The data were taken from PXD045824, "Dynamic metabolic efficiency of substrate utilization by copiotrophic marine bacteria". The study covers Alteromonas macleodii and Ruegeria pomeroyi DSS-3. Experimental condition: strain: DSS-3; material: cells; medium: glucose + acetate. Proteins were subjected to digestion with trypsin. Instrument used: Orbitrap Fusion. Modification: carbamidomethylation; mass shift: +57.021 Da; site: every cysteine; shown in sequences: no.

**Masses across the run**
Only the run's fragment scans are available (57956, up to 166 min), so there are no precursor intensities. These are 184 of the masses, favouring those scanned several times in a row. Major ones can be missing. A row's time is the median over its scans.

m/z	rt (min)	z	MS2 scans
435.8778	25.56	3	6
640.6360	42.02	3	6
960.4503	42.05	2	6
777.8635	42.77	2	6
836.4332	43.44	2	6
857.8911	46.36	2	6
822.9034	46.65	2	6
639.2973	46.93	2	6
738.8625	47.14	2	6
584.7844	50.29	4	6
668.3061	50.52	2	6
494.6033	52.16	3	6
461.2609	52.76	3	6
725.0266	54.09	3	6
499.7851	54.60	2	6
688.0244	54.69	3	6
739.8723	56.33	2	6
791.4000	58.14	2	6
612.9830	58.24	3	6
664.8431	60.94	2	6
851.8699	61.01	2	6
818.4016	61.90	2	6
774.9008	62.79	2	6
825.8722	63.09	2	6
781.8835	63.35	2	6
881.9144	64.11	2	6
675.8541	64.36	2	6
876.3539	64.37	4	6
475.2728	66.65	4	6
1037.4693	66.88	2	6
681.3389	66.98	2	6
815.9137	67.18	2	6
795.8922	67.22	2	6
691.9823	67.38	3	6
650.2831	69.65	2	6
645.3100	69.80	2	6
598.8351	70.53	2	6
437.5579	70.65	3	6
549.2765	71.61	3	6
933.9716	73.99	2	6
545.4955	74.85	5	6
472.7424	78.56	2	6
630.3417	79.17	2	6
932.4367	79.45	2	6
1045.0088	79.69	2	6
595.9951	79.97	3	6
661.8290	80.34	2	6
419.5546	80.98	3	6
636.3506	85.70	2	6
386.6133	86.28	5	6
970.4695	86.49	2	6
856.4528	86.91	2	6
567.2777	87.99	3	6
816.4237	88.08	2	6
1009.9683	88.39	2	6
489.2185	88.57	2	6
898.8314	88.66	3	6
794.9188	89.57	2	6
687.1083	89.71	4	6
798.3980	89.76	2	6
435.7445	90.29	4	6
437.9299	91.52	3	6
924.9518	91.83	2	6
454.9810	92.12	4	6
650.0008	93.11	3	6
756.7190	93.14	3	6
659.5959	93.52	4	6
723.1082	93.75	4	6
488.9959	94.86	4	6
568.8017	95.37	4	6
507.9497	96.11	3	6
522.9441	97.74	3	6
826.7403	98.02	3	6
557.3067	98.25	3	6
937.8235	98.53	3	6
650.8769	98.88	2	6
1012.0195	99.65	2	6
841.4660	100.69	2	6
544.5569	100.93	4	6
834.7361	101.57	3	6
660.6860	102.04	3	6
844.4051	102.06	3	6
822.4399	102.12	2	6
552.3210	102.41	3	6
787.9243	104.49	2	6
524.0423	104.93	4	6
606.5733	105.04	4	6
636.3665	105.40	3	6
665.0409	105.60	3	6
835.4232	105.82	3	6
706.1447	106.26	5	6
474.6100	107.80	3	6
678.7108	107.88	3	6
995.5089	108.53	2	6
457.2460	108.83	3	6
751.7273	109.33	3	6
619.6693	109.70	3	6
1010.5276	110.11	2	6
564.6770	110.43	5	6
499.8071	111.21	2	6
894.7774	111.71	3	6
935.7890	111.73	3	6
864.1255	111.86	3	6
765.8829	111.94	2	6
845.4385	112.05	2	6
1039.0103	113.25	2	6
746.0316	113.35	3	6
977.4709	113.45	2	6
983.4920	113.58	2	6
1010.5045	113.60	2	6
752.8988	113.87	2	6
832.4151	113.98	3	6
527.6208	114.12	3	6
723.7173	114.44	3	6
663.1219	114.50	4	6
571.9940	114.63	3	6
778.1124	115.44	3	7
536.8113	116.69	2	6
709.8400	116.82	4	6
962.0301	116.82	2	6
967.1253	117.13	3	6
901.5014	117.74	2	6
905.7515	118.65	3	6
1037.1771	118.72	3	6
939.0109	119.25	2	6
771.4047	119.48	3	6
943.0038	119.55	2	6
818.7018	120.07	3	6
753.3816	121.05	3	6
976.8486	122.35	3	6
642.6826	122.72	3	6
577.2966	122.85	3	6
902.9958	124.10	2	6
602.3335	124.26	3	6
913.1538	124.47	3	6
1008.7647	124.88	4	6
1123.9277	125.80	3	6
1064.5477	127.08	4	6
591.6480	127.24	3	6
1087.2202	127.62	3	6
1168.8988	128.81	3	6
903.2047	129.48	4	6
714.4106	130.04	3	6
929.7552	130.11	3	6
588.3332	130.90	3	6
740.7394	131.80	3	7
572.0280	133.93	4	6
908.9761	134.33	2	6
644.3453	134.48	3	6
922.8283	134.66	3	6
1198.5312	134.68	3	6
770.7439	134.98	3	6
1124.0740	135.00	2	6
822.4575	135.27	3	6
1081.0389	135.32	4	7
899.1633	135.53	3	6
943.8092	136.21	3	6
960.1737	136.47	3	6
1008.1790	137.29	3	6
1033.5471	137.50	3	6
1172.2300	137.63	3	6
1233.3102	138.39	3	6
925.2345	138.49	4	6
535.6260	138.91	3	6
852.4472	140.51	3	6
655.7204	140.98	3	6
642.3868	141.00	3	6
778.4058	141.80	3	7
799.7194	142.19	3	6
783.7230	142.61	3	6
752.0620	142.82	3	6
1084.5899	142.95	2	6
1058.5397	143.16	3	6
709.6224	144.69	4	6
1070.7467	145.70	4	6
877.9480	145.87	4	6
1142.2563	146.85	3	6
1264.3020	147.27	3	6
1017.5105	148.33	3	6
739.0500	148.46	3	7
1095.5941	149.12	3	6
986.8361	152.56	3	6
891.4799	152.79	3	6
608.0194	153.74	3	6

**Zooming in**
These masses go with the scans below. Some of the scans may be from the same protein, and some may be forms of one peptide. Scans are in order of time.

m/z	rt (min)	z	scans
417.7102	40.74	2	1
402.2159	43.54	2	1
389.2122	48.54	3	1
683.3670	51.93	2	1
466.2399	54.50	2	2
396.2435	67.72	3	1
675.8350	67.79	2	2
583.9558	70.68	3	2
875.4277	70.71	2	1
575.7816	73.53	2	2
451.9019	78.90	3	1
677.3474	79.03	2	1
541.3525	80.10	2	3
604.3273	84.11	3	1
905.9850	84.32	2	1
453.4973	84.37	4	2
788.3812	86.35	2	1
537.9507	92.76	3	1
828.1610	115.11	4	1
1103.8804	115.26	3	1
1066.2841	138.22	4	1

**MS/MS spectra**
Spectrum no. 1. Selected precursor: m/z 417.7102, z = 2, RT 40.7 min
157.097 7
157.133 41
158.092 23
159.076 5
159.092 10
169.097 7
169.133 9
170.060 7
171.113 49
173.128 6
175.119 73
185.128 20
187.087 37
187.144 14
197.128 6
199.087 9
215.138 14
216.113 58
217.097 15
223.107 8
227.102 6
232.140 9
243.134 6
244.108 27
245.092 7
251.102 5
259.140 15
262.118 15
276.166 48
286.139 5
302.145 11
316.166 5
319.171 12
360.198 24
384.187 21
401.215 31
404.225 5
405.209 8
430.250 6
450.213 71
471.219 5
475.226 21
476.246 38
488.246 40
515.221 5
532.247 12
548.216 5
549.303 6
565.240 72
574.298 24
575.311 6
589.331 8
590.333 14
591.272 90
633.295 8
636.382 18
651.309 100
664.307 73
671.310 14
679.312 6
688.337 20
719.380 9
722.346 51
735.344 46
Leading candidate: VAVDMSGR
Confidence in the match: 99%
Assigned peaks: 158.09 (y1-NH3); 171.11 (b2); 175.12 (y1); 217.10 (y4-NH3^2); 232.14 (y2); 286.14 (AVD internal); 302.15 (y3-NH3); 319.17 (y3); 450.21 (y4); 548.22 (y5-NH3); 565.24 (y5); 664.31 (y6); 735.34 (y7)

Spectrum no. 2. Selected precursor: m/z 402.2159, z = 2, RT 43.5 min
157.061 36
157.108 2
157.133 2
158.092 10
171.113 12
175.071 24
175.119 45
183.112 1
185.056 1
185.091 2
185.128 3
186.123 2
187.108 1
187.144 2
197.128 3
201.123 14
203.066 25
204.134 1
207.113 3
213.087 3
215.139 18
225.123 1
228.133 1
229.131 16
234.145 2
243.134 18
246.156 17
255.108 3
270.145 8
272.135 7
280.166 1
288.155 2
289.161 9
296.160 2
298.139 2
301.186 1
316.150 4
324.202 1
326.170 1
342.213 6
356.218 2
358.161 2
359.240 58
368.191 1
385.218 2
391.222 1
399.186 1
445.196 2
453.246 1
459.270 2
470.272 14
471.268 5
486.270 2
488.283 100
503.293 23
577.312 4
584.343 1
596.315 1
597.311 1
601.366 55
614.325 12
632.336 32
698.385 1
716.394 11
Leading candidate: SDIEIAR
Confidence in the match: 99%
Assigned peaks: 157.11 (y1-H2O); 157.13 (IA-CO internal); 158.09 (y1-NH3); 175.07 (a2); 175.12 (y1); 185.06 (b2-H2O); 185.13 (IA internal); 203.07 (b2); 215.14 (IE-CO internal); 225.12 (IE-H2O internal); 229.13 (y2-NH3); 243.13 (IE internal); 246.16 (y2); 288.16 (a3); 298.14 (b3-H2O); 301.19 (y5^2); 316.15 (b3); 342.21 (y3-NH3); 356.22 (IEI internal); 358.16 (DIE internal); 359.24 (y3); 445.20 (b4); 470.27 (y4-H2O); 488.28 (y4); 584.34 (y5-NH3); 601.37 (y5); 698.39 (y6-H2O); 716.39 (y6)

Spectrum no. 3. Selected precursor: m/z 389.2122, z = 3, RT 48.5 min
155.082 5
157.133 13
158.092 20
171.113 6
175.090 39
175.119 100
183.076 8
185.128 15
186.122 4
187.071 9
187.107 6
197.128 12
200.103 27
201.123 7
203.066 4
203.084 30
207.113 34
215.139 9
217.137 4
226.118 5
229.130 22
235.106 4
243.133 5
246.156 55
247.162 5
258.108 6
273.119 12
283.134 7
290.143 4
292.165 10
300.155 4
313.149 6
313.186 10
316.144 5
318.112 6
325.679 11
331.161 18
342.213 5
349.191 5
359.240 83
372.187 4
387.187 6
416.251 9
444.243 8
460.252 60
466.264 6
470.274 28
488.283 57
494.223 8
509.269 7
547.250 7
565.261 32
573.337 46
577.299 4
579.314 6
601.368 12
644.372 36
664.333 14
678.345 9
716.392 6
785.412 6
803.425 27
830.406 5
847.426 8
Compared with scan 2, the neutral mass is about 362.20 Da heavier. Recurring here: scan 2's y1, y2, y3, y4, y5 and y6. Moved by the same mass: that scan's b2 to 565.26 (b5 here), b3 to 678.35 (b6 here).
Leading candidate: AYKSDIEIAR
Confidence in the match: 99%
Assigned peaks: 157.13 (IA-CO internal); 158.09 (y1-NH3); 175.12 (y1); 185.13 (IA internal); 203.07 (SD internal); 207.11 (a2); 215.14 (IE-CO internal); 229.13 (y2-NH3); 235.11 (b2); 243.13 (IE internal); 246.16 (y2); 283.13 (b5^2); 292.17 (YK internal); 331.16 (b6-NH3^2); 342.21 (y3-NH3); 359.24 (y3); 444.24 (KSDI internal); 466.26 (y8^2); 470.27 (y4-H2O); 488.28 (y4); 494.22 (YKSD internal); 547.25 (b5-H2O); 565.26 (b5); 601.37 (y5); 678.35 (b6); 716.39 (y6); 785.41 (y7-H2O); 803.43 (y7)

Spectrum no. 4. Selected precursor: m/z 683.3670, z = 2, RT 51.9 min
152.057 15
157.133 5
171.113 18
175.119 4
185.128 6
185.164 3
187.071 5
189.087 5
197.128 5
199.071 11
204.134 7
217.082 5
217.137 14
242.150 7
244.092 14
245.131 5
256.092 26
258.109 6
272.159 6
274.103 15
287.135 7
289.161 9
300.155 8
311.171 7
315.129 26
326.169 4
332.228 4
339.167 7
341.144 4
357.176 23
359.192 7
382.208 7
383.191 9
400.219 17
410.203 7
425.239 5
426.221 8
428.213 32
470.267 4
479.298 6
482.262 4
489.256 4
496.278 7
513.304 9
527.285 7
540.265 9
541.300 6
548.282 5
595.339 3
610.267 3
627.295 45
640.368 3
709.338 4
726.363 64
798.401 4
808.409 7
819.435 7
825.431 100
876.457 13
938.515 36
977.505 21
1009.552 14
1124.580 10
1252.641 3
Leading candidate: LGADAIVVSNHGGR
Confidence in the match: 99%
Assigned peaks: 157.13 (AI-CO internal); 171.11 (b2); 175.12 (y1); 185.13 (AI internal); 187.07 (AD internal); 242.15 (b3); 244.09 (GAD internal); 258.11 (ADA internal); 289.16 (y3); 300.16 (DAI internal); 315.13 (GADA internal); 339.17 (b4-H2O); 357.18 (b4); 400.22 (a5); 410.20 (b5-H2O); 426.22 (y4); 428.21 (b5); 496.28 (y10-H2O^2); 513.30 (a6); 540.27 (y5); 541.30 (b6); 610.27 (y6-NH3); 627.30 (y6); 640.37 (b7); 709.34 (y7-NH3); 726.36 (y7); 808.41 (y8-NH3); 825.43 (y8); 938.52 (y9); 1009.55 (y10); 1124.58 (y11); 1252.64 (y13)
Likely also present: DTGITGPQDFKGK, charge 2, m/z 682.35; its peaks: 204.13 (y2); 217.08 (b2); 274.10 (b3); 332.23 (y3); 479.30 (y4); 819.44 (y7); 876.46 (y8); 977.51 (y9)

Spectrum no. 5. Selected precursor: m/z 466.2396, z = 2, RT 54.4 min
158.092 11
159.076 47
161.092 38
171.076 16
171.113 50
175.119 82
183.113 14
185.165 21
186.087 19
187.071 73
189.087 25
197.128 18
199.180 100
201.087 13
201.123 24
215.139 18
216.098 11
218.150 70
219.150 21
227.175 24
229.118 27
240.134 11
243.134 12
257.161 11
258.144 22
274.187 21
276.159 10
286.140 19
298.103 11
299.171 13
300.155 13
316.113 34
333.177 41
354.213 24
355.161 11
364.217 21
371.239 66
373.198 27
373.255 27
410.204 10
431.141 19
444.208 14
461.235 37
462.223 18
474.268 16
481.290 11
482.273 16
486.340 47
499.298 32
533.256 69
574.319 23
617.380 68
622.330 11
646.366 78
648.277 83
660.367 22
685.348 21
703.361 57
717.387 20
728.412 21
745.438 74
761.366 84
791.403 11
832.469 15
Leading candidate: GILDAEDAK
Confidence in the match: 99%
Assigned peaks: 171.11 (b2); 201.12 (y2-NH3); 218.15 (y2); 298.10 (DAE-H2O internal); 300.16 (LDA internal); 316.11 (DAE internal); 333.18 (y3); 431.14 (DAED internal); 444.21 (y4-H2O); 462.22 (y4); 533.26 (y5); 648.28 (y6); 761.37 (y7)
Likely also present: GEVFQPVR, charge 2, m/z 466.25; its peaks: 175.12 (y1); 187.07 (b2); 274.19 (y2); 286.14 (b3); 371.24 (y3); 499.30 (y4); 646.37 (y5); 745.44 (y6)

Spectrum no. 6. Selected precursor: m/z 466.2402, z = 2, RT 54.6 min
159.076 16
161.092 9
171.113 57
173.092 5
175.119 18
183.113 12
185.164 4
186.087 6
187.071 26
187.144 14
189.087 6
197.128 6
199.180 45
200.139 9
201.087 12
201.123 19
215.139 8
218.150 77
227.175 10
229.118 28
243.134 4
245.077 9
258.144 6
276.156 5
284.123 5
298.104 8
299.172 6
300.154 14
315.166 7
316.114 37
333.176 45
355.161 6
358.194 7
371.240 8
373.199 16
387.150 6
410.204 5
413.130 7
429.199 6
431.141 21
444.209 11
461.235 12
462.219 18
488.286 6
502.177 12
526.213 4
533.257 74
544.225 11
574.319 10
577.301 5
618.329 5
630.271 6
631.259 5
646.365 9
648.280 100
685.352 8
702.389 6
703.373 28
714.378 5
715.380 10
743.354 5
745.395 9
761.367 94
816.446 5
The same precursor as scan 5 and at about the same time. The peaks in common include that scan's b2, y2, y3, y4, y5, y6 and y7.
Leading candidate: GILDAEDAK
Confidence in the match: 99%
Assigned peaks: 159.08 (DA-CO internal); 171.11 (b2); 173.09 (AE-CO internal); 187.07 (DA internal); 199.18 (IL-CO internal); 200.14 (y2-H2O); 201.09 (AE internal); 201.12 (y2-NH3); 218.15 (y2); 227.18 (IL internal); 229.12 (LD internal); 245.08 (ED internal); 298.10 (DAE-H2O internal); 300.15 (LDA internal); 315.17 (y3-H2O); 316.11 (DAE internal); 333.18 (y3); 387.15 (AEDA internal); 429.20 (LDAE internal); 431.14 (DAED internal); 444.21 (y4-H2O); 462.22 (y4); 533.26 (y5); 630.27 (y6-H2O); 631.26 (y6-NH3); 648.28 (y6); 743.35 (y7-H2O); 761.37 (y7)

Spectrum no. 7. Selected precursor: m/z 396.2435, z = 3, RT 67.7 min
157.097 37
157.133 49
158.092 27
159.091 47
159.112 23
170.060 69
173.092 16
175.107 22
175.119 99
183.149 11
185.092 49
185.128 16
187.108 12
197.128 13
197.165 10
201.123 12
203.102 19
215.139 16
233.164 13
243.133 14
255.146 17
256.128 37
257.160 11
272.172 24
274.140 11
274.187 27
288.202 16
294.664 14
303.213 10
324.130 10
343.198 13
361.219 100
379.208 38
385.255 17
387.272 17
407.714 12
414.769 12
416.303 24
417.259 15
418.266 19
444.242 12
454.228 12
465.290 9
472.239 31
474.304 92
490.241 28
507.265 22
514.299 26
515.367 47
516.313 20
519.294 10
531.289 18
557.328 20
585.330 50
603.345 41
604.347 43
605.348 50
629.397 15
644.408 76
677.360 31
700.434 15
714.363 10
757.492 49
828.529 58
Leading candidate: GVTTALEVIRK
Confidence in the match: 99%
Assigned peaks: 157.10 (b2); 303.21 (y2); 414.77 (y7^2); 465.29 (y8^2); 515.37 (y4); 644.41 (y5); 757.49 (y6); 828.53 (y7)

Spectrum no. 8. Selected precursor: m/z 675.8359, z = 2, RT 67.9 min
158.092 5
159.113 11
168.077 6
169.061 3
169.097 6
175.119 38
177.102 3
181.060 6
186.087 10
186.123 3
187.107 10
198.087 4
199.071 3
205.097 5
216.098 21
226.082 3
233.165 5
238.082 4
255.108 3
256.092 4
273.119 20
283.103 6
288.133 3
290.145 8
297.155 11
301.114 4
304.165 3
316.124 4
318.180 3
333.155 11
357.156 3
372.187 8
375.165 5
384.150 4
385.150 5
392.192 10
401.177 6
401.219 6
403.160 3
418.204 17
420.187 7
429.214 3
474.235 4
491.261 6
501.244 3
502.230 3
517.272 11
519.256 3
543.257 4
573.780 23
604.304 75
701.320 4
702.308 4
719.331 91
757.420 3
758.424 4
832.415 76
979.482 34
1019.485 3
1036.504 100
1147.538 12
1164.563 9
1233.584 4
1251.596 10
Leading candidate: VSQGFIDSVQDR
Confidence in the match: 99%
Assigned peaks: 158.09 (y1-NH3); 159.11 (a2); 169.10 (b2-H2O); 175.12 (y1); 177.10 (GF-CO internal); 186.09 (QG internal); 187.11 (b2); 198.09 (SQ-H2O internal); 205.10 (GF internal); 216.10 (SQ internal); 273.12 (y2-NH3); 290.15 (y2); 297.16 (b3-H2O); 318.18 (GFI internal); 333.16 (QGF internal); 372.19 (b4); 401.18 (y3-NH3); 418.20 (y3); 420.19 (SQGF internal); 491.26 (a5); 501.24 (b5-H2O); 502.23 (b5-NH3); 517.27 (y4); 519.26 (b5); 573.78 (y10-H2O^2); 604.30 (y5); 701.32 (y6-H2O); 702.31 (y6-NH3); 719.33 (y6); 832.42 (y7); 979.48 (y8); 1019.49 (y9-NH3); 1036.50 (y9); 1147.54 (y10-NH3); 1164.56 (y10); 1233.58 (y11-H2O); 1251.60 (y11)

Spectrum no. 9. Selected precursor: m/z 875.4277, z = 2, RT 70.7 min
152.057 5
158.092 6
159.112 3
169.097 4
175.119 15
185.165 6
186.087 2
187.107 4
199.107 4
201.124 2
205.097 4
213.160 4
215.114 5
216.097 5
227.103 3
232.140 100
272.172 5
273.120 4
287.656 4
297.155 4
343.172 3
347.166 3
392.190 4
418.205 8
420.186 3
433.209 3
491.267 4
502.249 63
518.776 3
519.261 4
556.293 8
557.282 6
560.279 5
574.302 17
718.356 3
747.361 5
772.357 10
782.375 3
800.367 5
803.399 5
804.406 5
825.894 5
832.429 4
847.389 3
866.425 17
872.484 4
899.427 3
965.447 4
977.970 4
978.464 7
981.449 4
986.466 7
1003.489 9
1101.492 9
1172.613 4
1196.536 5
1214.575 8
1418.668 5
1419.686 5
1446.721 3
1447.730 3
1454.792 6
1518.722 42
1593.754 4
Relative to scan 8, this peptide measures about 399.18 Da heavier. Recurring here: that scan's b2, b5 and y1. Moved by the same mass: scan 8's y5 to 1003.49 (y9 here).
Leading candidate: VSQGFIDSVQDRADGR
Confidence in the match: 99%
Assigned peaks: 158.09 (y1-NH3); 159.11 (a2); 169.10 (b2-H2O); 175.12 (y1); 186.09 (QG internal); 187.11 (b2); 205.10 (GF internal); 215.11 (y2-NH3); 216.10 (SQ internal); 232.14 (y2); 273.12 (SQG internal); 297.16 (b3-H2O); 343.17 (DRA internal); 347.17 (y3); 418.21 (y4); 420.19 (SQGF internal); 433.21 (GFID internal); 502.25 (y9^2); 519.26 (b5); 556.29 (y5-H2O); 557.28 (y5-NH3); 574.30 (y5); 718.36 (y13^2); 747.36 (b7); 782.38 (y14^2); 800.37 (y7-NH3); 825.89 (y15^2); 866.43 (precursor-H2O^2); 899.43 (y8-NH3); 986.47 (y9-NH3); 1003.49 (y9); 1101.49 (y10-NH3); 1214.58 (y11-NH3); 1418.67 (y13-NH3); 1518.72 (b14)

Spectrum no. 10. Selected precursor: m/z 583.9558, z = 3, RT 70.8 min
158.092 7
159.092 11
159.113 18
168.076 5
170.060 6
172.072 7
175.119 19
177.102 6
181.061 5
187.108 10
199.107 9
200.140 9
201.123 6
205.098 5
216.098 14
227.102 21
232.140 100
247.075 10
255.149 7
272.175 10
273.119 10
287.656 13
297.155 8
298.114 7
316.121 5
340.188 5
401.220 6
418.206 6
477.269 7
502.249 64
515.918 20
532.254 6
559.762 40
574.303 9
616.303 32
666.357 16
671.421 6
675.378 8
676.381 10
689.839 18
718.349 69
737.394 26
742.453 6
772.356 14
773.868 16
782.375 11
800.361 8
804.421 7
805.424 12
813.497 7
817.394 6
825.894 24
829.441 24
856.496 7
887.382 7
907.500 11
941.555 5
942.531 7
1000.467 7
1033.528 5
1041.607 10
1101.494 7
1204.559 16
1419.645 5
Same neutral mass as scan 9, in a different charge state and at about the same time. Shared peaks include scan 9's y1, y2, y4, y5, y9^2, y13^2, y14^2 and y15^2.
Leading candidate: VSQGFIDSVQDRADGR
Confidence in the match: 99%
Assigned peaks: 158.09 (y1-NH3); 159.11 (a2); 175.12 (y1); 177.10 (GF-CO internal); 187.11 (b2); 205.10 (GF internal); 216.10 (SQ internal); 232.14 (y2); 273.12 (SQG internal); 287.66 (y5^2); 297.16 (b3-H2O); 418.21 (y4); 502.25 (y9^2); 559.76 (y10^2); 574.30 (y5); 616.30 (y11^2); 689.84 (y12^2); 718.35 (y13^2); 773.87 (y14-NH3^2); 782.38 (y14^2); 800.36 (y7-NH3); 817.39 (y7); 825.89 (y15^2); 1101.49 (y10-NH3)

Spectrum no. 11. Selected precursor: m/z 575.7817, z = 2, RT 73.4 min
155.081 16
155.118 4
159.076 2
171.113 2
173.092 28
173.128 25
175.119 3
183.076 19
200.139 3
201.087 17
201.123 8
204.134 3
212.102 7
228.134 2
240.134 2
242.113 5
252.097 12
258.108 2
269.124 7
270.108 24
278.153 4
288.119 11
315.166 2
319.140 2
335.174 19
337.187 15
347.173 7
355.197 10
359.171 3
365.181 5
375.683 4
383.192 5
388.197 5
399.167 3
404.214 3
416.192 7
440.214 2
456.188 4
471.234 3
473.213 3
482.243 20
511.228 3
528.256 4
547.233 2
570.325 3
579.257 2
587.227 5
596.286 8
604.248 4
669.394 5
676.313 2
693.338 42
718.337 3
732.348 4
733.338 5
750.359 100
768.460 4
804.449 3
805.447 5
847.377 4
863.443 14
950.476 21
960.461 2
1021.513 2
Leading candidate: EASLGPNFGMK
Confidence in the match: 99%
Assigned peaks: 155.08 (GP internal); 159.08 (AS internal); 171.11 (LG internal); 173.09 (a2); 173.13 (SL-CO internal); 183.08 (b2-H2O); 201.09 (b2); 201.12 (SL internal); 212.10 (PN internal); 269.12 (GPN internal); 270.11 (b3-H2O); 278.15 (y2); 288.12 (b3); 319.14 (NFG internal); 335.17 (y3); 347.17 (y6^2); 355.20 (SLGP internal); 359.17 (PNF internal); 375.68 (y7^2); 383.19 (b4-H2O); 416.19 (GPNF internal); 440.21 (b5-H2O); 482.24 (y4); 547.23 (PNFGM internal); 579.26 (y5-NH3); 596.29 (y5); 676.31 (y6-NH3); 693.34 (y6); 733.34 (y7-NH3); 750.36 (y7); 863.44 (y8); 950.48 (y9); 1021.51 (y10)

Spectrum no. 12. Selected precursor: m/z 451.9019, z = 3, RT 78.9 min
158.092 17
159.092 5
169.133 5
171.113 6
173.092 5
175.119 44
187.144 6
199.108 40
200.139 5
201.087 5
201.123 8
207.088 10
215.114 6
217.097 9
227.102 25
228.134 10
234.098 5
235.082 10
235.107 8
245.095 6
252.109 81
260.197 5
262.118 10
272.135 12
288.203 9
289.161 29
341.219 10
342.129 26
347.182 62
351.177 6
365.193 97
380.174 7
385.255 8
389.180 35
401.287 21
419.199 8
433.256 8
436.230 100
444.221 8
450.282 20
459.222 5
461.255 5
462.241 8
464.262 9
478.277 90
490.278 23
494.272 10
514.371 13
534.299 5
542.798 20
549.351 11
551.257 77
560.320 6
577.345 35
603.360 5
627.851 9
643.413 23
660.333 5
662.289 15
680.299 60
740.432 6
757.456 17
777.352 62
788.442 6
Leading candidate: HNLLVPEDFGGR
Confidence in the match: 99%
Assigned peaks: 158.09 (y1-NH3); 175.12 (y1); 199.11 (PE-CO internal); 200.14 (NL-CO internal); 215.11 (y2-NH3); 227.10 (PE internal); 228.13 (NL internal); 234.10 (b2-H2O); 235.08 (b2-NH3); 252.11 (b2); 262.12 (FGG internal); 272.14 (y3-NH3); 289.16 (y3); 341.22 (NLL internal); 342.13 (PED internal); 347.18 (b3-H2O); 365.19 (b3); 380.17 (y7-H2O^2); 389.18 (y7^2); 419.20 (y4-NH3); 436.23 (y4); 450.28 (a4); 461.26 (b4-NH3); 478.28 (b4); 542.80 (y10-H2O^2); 549.35 (a5); 551.26 (y5); 560.32 (b5-NH3); 577.35 (b5); 662.29 (y6-H2O); 680.30 (y6); 777.35 (y7)

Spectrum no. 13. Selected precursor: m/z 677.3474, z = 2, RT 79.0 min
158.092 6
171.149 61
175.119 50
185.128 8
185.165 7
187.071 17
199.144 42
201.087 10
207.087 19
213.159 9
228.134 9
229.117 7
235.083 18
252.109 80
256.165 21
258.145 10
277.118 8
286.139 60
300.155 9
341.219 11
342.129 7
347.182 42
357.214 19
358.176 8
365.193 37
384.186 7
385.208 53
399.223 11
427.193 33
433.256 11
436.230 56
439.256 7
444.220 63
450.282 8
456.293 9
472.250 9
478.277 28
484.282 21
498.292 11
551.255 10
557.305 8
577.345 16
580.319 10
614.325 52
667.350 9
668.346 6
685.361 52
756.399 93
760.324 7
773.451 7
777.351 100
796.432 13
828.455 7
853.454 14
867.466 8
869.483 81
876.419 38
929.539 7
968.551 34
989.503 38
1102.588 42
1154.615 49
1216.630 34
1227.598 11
The same neutral mass as scan 12, in a different charge state and at about the same time. Shared peaks include scan 12's b2, b3, b4, b5, y1, y4, y5 and y7.
Leading candidate: HNLLVPEDFGGR
Confidence in the match: 99%
Assigned peaks: 158.09 (y1-NH3); 175.12 (y1); 235.08 (b2-NH3); 252.11 (b2); 341.22 (NLL internal); 342.13 (PED internal); 347.18 (b3-H2O); 365.19 (b3); 436.23 (y4); 439.26 (LVPE internal); 450.28 (a4); 478.28 (b4); 551.26 (y5); 577.35 (b5); 668.35 (precursor-H2O^2); 760.32 (y7-NH3); 777.35 (y7); 876.42 (y8); 989.50 (y9); 1102.59 (y10); 1216.63 (y11)
Likely also present: VVGEVIAAGIPGDR, charge 2, m/z 676.88; its peaks: 199.14 (b2); 256.17 (b3); 385.21 (b4); 444.22 (y4); 557.31 (y5); 614.33 (y6); 685.36 (y7); 756.40 (y8); 869.48 (y9); 968.55 (y10); 1154.62 (y12)

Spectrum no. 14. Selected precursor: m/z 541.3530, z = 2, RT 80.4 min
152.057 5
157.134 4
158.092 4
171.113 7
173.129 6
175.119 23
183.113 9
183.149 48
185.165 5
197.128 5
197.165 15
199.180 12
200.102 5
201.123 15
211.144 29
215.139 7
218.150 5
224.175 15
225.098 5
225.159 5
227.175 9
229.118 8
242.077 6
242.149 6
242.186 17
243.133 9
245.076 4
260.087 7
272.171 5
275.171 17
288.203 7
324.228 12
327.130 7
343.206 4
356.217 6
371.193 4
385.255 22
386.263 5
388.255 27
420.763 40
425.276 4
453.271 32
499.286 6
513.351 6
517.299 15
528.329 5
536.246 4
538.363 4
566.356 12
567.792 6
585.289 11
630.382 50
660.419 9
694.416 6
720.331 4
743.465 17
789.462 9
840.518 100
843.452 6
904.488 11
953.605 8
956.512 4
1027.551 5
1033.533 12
Leading candidate: KLPILEIGAK
Confidence in the match: 99%
Assigned peaks: 171.11 (IG internal); 183.15 (LP-CO internal); 199.18 (IL-CO internal); 201.12 (y2-NH3); 211.14 (LP internal); 215.14 (LE-CO internal); 218.15 (y2); 224.18 (b2-H2O); 225.16 (b2-NH3); 227.18 (IL internal); 242.15 (IGA internal); 242.19 (b2); 243.13 (LE internal); 275.17 (y3); 324.23 (LPI internal); 356.22 (ILE internal); 371.19 (EIGA internal); 388.26 (y4); 420.76 (y8^2); 453.27 (PILE internal); 499.29 (y5-H2O); 517.30 (y5); 566.36 (PILEI internal); 630.38 (y6); 743.47 (y7); 840.52 (y8); 953.61 (y9)
Likely also present: IDGSLTEDEFKPLR, charge 3, m/z 540.61; its peaks: 175.12 (y1); 229.12 (b2); 288.20 (y2); 385.26 (y3); 513.35 (y4); 660.42 (y5); 789.46 (y6); 904.49 (y7); 1033.53 (y8)

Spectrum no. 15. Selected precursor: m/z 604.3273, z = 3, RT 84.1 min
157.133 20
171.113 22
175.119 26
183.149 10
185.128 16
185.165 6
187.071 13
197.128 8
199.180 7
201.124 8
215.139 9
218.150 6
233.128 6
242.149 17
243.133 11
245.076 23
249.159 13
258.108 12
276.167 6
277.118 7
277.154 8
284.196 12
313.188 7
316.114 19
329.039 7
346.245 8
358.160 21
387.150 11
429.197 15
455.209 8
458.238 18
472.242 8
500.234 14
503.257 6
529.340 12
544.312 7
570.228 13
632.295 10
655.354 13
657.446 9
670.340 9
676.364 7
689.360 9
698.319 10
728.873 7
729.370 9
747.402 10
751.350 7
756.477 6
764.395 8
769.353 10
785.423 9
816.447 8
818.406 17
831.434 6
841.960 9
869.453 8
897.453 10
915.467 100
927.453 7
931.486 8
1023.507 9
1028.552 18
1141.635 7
Leading candidate: LGIAADELLPYGHDKAK
Confidence in the match: 99%
Assigned peaks: 171.11 (b2); 201.12 (y2-NH3); 218.15 (y2); 242.15 (GIA internal); 258.11 (AAD internal); 284.20 (b3); 313.19 (GIAA internal); 316.11 (ADE internal); 346.25 (y3); 358.16 (DEL internal); 387.15 (AADE internal); 429.20 (ADEL internal); 458.24 (y8^2); 570.23 (PYGHD internal); 655.35 (y6); 670.34 (b7); 728.87 (y13^2); 729.37 (y13^2 13C); 764.40 (y14^2); 897.45 (y8-H2O); 915.47 (y8); 1028.55 (y9); 1141.64 (y10)

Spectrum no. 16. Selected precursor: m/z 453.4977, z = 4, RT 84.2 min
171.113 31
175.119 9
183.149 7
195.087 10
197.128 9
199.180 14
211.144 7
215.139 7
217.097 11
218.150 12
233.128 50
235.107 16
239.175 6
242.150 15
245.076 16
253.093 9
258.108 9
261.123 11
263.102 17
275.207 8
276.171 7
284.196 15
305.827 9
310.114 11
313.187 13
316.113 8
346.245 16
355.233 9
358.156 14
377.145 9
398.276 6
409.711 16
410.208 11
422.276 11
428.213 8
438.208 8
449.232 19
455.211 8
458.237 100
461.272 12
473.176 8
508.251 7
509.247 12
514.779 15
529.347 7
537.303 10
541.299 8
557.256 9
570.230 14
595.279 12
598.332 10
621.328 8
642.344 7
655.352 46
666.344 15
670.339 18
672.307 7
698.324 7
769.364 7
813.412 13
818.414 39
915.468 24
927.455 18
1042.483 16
The same neutral mass as scan 15, at another charge and at about the same time. Recurring here: that scan's b2, b3, b7, y2, y3, y6, y8 and y8^2.
Leading candidate: LGIAADELLPYGHDKAK
Confidence in the match: 99%
Assigned peaks: 171.11 (b2); 183.15 (LP-CO internal); 195.09 (GH internal); 211.14 (LP internal); 218.15 (y2); 233.13 (PY-CO internal); 242.15 (GIA internal); 245.08 (DE internal); 253.09 (HD internal); 258.11 (AAD internal); 261.12 (PY internal); 284.20 (b3); 305.83 (y8^3); 310.11 (GHD internal); 313.19 (GIAA internal); 316.11 (ADE internal); 346.25 (y3); 355.23 (b4); 409.71 (y7^2); 438.21 (GHDK internal); 449.23 (y8-H2O^2); 458.24 (y8^2); 461.27 (y4); 473.18 (YGHD internal); 514.78 (y9^2); 541.30 (b6); 570.23 (PYGHD internal); 598.33 (y5); 642.34 (a7); 655.35 (y6); 670.34 (b7); 698.32 (PYGHDK internal); 818.41 (y7); 915.47 (y8)
Likely also present: AVFDNFEDFKK, charge 3, m/z 453.89; its peaks: 275.21 (y2); 422.28 (y3); 537.30 (y4); 666.34 (y5); 813.41 (y6); 927.46 (y7); 1042.48 (y8)

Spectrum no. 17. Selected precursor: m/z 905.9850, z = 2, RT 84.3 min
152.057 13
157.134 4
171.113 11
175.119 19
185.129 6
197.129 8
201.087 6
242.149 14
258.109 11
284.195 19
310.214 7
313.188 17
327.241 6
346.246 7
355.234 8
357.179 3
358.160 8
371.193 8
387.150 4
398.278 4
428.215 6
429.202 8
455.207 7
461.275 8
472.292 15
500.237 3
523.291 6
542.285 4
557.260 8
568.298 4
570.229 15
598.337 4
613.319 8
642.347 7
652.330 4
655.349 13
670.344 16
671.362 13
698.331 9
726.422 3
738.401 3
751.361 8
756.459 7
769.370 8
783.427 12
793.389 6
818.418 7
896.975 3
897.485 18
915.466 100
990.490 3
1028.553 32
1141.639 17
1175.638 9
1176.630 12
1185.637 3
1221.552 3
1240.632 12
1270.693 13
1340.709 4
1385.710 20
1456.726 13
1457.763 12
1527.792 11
Same neutral mass as scan 15, at another charge and at about the same time. Recurring here: that scan's b2, b3, b7, y3, y6, y8, y9 and y10.
Leading candidate: LGIAADELLPYGHDKAK
Confidence in the match: 99%
Assigned peaks: 157.13 (IA-CO internal); 171.11 (b2); 185.13 (IA internal); 242.15 (GIA internal); 258.11 (AAD internal); 284.20 (b3); 313.19 (GIAA internal); 327.24 (a4); 346.25 (y3); 355.23 (b4); 358.16 (DEL internal); 371.19 (IAAD internal); 387.15 (AADE internal); 429.20 (ADEL internal); 455.21 (PYGH internal); 461.28 (y4); 523.29 (b6-H2O); 570.23 (PYGHD internal); 598.34 (y5); 642.35 (a7); 652.33 (b7-H2O); 655.35 (y6); 670.34 (b7); 698.33 (PYGHDK internal); 783.43 (b8); 818.42 (y7); 896.98 (precursor-H2O^2); 897.49 (precursor-NH3^2); 915.47 (y8); 1028.55 (y9); 1141.64 (y10); 1270.69 (y11); 1385.71 (y12); 1456.73 (y13); 1527.79 (y14)

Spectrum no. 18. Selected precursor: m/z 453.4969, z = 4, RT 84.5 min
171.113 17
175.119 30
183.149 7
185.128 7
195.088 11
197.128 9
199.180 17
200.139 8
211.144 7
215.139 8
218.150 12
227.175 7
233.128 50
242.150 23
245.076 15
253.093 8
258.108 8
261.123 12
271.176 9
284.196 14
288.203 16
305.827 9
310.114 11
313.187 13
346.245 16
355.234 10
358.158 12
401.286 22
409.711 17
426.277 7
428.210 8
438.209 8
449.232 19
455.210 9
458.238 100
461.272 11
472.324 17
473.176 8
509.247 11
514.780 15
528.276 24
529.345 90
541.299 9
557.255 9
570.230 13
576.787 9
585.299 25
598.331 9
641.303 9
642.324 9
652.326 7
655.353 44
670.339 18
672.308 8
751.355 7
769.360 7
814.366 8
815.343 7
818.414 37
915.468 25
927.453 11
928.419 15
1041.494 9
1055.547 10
The same neutral mass as scan 15, at another charge and at about the same time. Recurring here: scan 15's b2, b3, b7, y2, y3, y6, y8 and y8^2.
Leading candidate: LGIAADELLPYGHDKAK
Confidence in the match: 99%
Assigned peaks: 171.11 (b2); 200.14 (y2-H2O); 218.15 (y2); 242.15 (GIA internal); 258.11 (AAD internal); 284.20 (b3); 305.83 (y8^3); 310.11 (GHD internal); 313.19 (GIAA internal); 346.25 (y3); 355.23 (b4); 358.16 (DEL internal); 409.71 (y7^2); 438.21 (GHDK internal); 458.24 (y8^2); 461.27 (y4); 473.18 (YGHD internal); 514.78 (y9^2); 541.30 (b6); 570.23 (PYGHD internal); 598.33 (y5); 652.33 (b7-H2O); 655.35 (y6); 670.34 (b7); 818.41 (y7); 915.47 (y8)
Likely also present: KLLDRGEAGDNIGALLR, charge 4, m/z 453.51; its peaks: 175.12 (y1); 288.20 (y2); 401.29 (y3); 472.32 (y4); 529.35 (y5); 1055.55 (b10)

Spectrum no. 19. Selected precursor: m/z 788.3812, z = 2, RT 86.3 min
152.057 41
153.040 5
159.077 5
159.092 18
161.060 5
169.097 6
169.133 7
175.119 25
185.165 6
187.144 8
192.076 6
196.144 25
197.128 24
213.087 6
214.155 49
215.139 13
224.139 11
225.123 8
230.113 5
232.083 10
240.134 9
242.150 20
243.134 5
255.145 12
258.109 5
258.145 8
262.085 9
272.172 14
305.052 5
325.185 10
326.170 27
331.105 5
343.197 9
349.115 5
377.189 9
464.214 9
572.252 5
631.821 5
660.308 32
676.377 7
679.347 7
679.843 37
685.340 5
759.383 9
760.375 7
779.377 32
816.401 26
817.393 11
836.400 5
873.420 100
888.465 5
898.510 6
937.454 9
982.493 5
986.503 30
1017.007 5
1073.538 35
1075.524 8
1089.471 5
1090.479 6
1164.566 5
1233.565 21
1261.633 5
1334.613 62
Leading candidate: [-17.0265]-QITCSLGGVSNGFPR
Confidence in the match: 90%
Assigned peaks: 175.12 (y1); 187.14 (IT-CO internal); 197.13 (a2); 215.14 (IT internal); 225.12 (b2); 240.13 (SLG-H2O internal); 255.15 (y2-NH3); 258.15 (SLG internal); 262.09 (TC internal); 272.17 (y2); 326.17 (b3); 331.11 (TCS-H2O internal); 349.12 (TCS internal); 660.31 (y6-NH3); 759.38 (y7-NH3); 779.38 (precursor-H2O^2); 816.40 (y8-NH3); 873.42 (y9-NH3); 986.50 (y10-NH3); 1073.54 (y11-NH3); 1233.57 (y12-NH3); 1334.61 (y13-NH3)

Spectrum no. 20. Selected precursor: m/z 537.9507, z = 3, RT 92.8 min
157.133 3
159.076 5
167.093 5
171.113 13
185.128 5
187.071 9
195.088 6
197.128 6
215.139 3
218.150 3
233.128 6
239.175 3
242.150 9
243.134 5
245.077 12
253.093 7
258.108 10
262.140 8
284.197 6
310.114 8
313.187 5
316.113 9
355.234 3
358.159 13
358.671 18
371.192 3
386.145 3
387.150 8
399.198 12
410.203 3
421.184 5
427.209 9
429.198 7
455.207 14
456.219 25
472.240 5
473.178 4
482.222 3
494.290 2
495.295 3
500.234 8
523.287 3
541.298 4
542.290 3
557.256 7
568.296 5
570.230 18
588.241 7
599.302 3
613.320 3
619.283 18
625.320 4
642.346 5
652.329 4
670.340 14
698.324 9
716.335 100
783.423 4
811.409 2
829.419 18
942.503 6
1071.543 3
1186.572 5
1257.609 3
Relative to scan 17, this peptide measures about 199.13 Da lighter. Recurring here: scan 17's b2, b3, b4, b7 and b8. Shifted by that mass: that scan's y6 to 456.22 (y4 here), y7 to 619.28 (y5 here), y8 to 716.34 (y6 here), y9 to 829.42 (y7 here), y10 to 942.50 (y8 here).
Leading candidate: LGIAADELLPYGHDK
Confidence in the match: 99%
Assigned peaks: 157.13 (IA-CO internal); 159.08 (AD-CO internal); 167.09 (GH-CO internal); 171.11 (b2); 185.13 (IA internal); 187.07 (AD internal); 195.09 (GH internal); 215.14 (EL-CO internal); 242.15 (GIA internal); 243.13 (EL internal); 245.08 (DE internal); 253.09 (HD internal); 258.11 (AAD internal); 262.14 (y2); 284.20 (b3); 310.11 (GHD internal); 313.19 (GIAA internal); 316.11 (ADE internal); 355.23 (b4); 358.16 (DEL internal); 358.67 (y6^2); 371.19 (IAAD internal); 387.15 (AADE internal); 399.20 (y3); 429.20 (ADEL internal); 455.21 (PYGH internal); 456.22 (y4); 473.18 (YGHD internal); 523.29 (b6-H2O); 541.30 (b6); 570.23 (PYGHD internal); 619.28 (y5); 642.35 (a7); 652.33 (b7-H2O); 670.34 (b7); 698.32 (y6-H2O); 716.34 (y6); 783.42 (b8); 811.41 (y7-H2O); 829.42 (y7); 942.50 (y8); 1071.54 (y9); 1186.57 (y10); 1257.61 (y11)

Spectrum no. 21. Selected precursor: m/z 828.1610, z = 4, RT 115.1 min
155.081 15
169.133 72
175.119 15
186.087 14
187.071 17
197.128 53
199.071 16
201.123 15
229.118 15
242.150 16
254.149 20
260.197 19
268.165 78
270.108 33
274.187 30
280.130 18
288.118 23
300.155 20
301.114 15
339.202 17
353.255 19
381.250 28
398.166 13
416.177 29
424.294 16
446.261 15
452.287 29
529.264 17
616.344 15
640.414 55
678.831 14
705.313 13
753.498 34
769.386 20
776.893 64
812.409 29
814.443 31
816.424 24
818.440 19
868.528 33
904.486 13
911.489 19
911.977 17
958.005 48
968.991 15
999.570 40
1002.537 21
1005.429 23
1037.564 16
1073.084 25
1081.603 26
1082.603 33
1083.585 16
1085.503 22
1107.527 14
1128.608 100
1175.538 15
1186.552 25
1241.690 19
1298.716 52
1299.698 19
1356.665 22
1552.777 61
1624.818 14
Leading candidate: STASQMVGQDVAMPVALAPVGLTGMQHADGEIK
Confidence in the match: 90%
Assigned peaks: 254.15 (PVG internal); 260.20 (y2); 268.17 (PVA internal); 300.16 (GEI internal); 301.11 (GQD internal); 381.25 (PVAL internal); 446.26 (y4); 452.29 (PVALA internal); 678.83 (y13^2); 769.39 (y7); 776.89 (y15^2); 812.41 (y16^2); 1002.54 (y20^2); 1005.43 (b10); 1085.50 (y10); 1175.54 (b12); 1186.55 (y11); 1356.67 (y13); 1552.78 (y15)

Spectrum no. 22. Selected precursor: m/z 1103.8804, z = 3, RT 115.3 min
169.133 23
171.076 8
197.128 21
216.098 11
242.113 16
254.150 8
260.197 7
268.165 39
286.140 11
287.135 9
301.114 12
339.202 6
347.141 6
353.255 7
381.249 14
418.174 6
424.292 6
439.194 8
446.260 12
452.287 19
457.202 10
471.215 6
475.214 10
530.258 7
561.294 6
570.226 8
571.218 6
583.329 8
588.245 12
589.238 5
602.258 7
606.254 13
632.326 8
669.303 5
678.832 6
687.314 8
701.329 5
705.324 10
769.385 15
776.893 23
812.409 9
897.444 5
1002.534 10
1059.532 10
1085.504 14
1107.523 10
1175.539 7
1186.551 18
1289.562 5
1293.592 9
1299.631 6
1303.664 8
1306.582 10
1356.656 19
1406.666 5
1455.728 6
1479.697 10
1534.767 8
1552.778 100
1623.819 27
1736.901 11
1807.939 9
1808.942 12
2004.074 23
Same neutral mass as scan 21, at another charge and at about the same time. The peaks in common include that scan's y10, y11, y13, y13^2, y15, y15^2, y16^2 and y20^2.
Leading candidate: STASQMVGQDVAMPVALAPVGLTGMQHADGEIK
Confidence in the match: 99%
Assigned peaks: 169.13 (PV-CO internal); 171.08 (b2-H2O); 197.13 (PV internal); 216.10 (SQ internal); 242.11 (b3-H2O); 254.15 (PVG internal); 260.20 (y2); 268.17 (PVA internal); 286.14 (DVA internal); 287.14 (ASQ internal); 301.11 (GQD internal); 347.14 (SQM internal); 381.25 (PVAL internal); 418.17 (ASQM internal); 446.26 (y4); 452.29 (PVALA internal); 457.20 (b5-H2O); 475.21 (b5); 561.29 (y5); 588.25 (b6-H2O); 606.25 (b6); 632.33 (y6); 678.83 (y13^2); 687.31 (b7-H2O); 705.32 (b7); 769.39 (y7); 776.89 (y15^2); 812.41 (y16^2); 897.44 (y8); 1002.53 (y20^2); 1059.53 (y21-NH3^2); 1085.50 (y10); 1175.54 (b12); 1186.55 (y11); 1289.56 (b13-NH3); 1299.63 (y12); 1306.58 (b13); 1356.66 (y13); 1455.73 (y14); 1534.77 (y15-H2O); 1552.78 (y15); 1623.82 (y16); 1736.90 (y17); 1807.94 (y18); 1808.94 (y18 13C); 2004.07 (y20)

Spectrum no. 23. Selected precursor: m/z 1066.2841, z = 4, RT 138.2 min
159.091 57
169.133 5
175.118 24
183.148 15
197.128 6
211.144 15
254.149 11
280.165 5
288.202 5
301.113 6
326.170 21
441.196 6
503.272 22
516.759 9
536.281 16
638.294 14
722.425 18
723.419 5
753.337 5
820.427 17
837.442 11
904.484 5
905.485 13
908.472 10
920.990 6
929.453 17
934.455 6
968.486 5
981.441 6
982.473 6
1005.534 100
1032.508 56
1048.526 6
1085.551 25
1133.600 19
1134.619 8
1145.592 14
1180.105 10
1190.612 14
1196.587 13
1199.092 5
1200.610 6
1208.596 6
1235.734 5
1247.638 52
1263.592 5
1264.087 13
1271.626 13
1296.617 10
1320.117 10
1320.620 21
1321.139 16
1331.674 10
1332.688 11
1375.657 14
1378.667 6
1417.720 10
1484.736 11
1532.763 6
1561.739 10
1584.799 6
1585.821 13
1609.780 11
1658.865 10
Leading candidate: unassigned

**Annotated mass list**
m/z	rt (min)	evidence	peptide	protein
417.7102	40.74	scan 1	VAVDMSGR	L-lactate dehydrogenase, putative (Q5LV89)
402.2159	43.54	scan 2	SDIEIAR	fhs1
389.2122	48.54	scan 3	AYKSDIEIAR	fhs1
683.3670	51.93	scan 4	LGADAIVVSNHGGR	L-lactate dehydrogenase, putative (Q5LV89)
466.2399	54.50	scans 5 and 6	GILDAEDAK	L-lactate dehydrogenase, putative (Q5LV89)
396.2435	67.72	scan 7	GVTTALEVIRK	L-lactate dehydrogenase, putative (Q5LV89)
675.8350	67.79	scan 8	VSQGFIDSVQDR	fhs1
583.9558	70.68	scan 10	VSQGFIDSVQDRADGR	fhs1
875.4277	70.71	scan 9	VSQGFIDSVQDRADGR	fhs1
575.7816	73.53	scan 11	EASLGPNFGMK	fhs1
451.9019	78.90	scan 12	HNLLVPEDFGGR	L-lactate dehydrogenase, putative (Q5LV89)
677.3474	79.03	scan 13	HNLLVPEDFGGR	L-lactate dehydrogenase, putative (Q5LV89)
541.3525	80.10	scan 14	KLPILEIGAK	fhs1
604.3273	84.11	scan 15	LGIAADELLPYGHDKAK	fhs1
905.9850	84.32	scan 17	LGIAADELLPYGHDKAK	fhs1
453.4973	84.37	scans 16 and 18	LGIAADELLPYGHDKAK	fhs1
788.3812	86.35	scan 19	[-17.0265]-QITCSLGGVSNGFPR	fhs1
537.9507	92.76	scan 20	LGIAADELLPYGHDK	fhs1
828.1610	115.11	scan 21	STASQMVGQDVAMPVALAPVGLTGMQHADGEIK	L-lactate dehydrogenase, putative (Q5LV89)
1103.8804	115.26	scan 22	STASQMVGQDVAMPVALAPVGLTGMQHADGEIK	L-lactate dehydrogenase, putative (Q5LV89)
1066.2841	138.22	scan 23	unknown	-

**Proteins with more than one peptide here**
- Scans 1, 4, 5, 6, 7, 12, 13, 21 and 22: 6 peptides of L-lactate dehydrogenase, putative (SPO0813, Q5LV89). These scans cover residues 52-92, 253-261, 266-279, 344-354 and 374-385 of its 387 residues.
- Scans 2, 3, 8, 9, 10, 11, 14, 15, 16, 17, 18, 19 and 20: 9 peptides of Formate--tetrahydrofolate ligase (fhs1, Q5LNV0). These scans cover residues 2-11, 15-57, 97-107 and 178-192 of its 558 residues.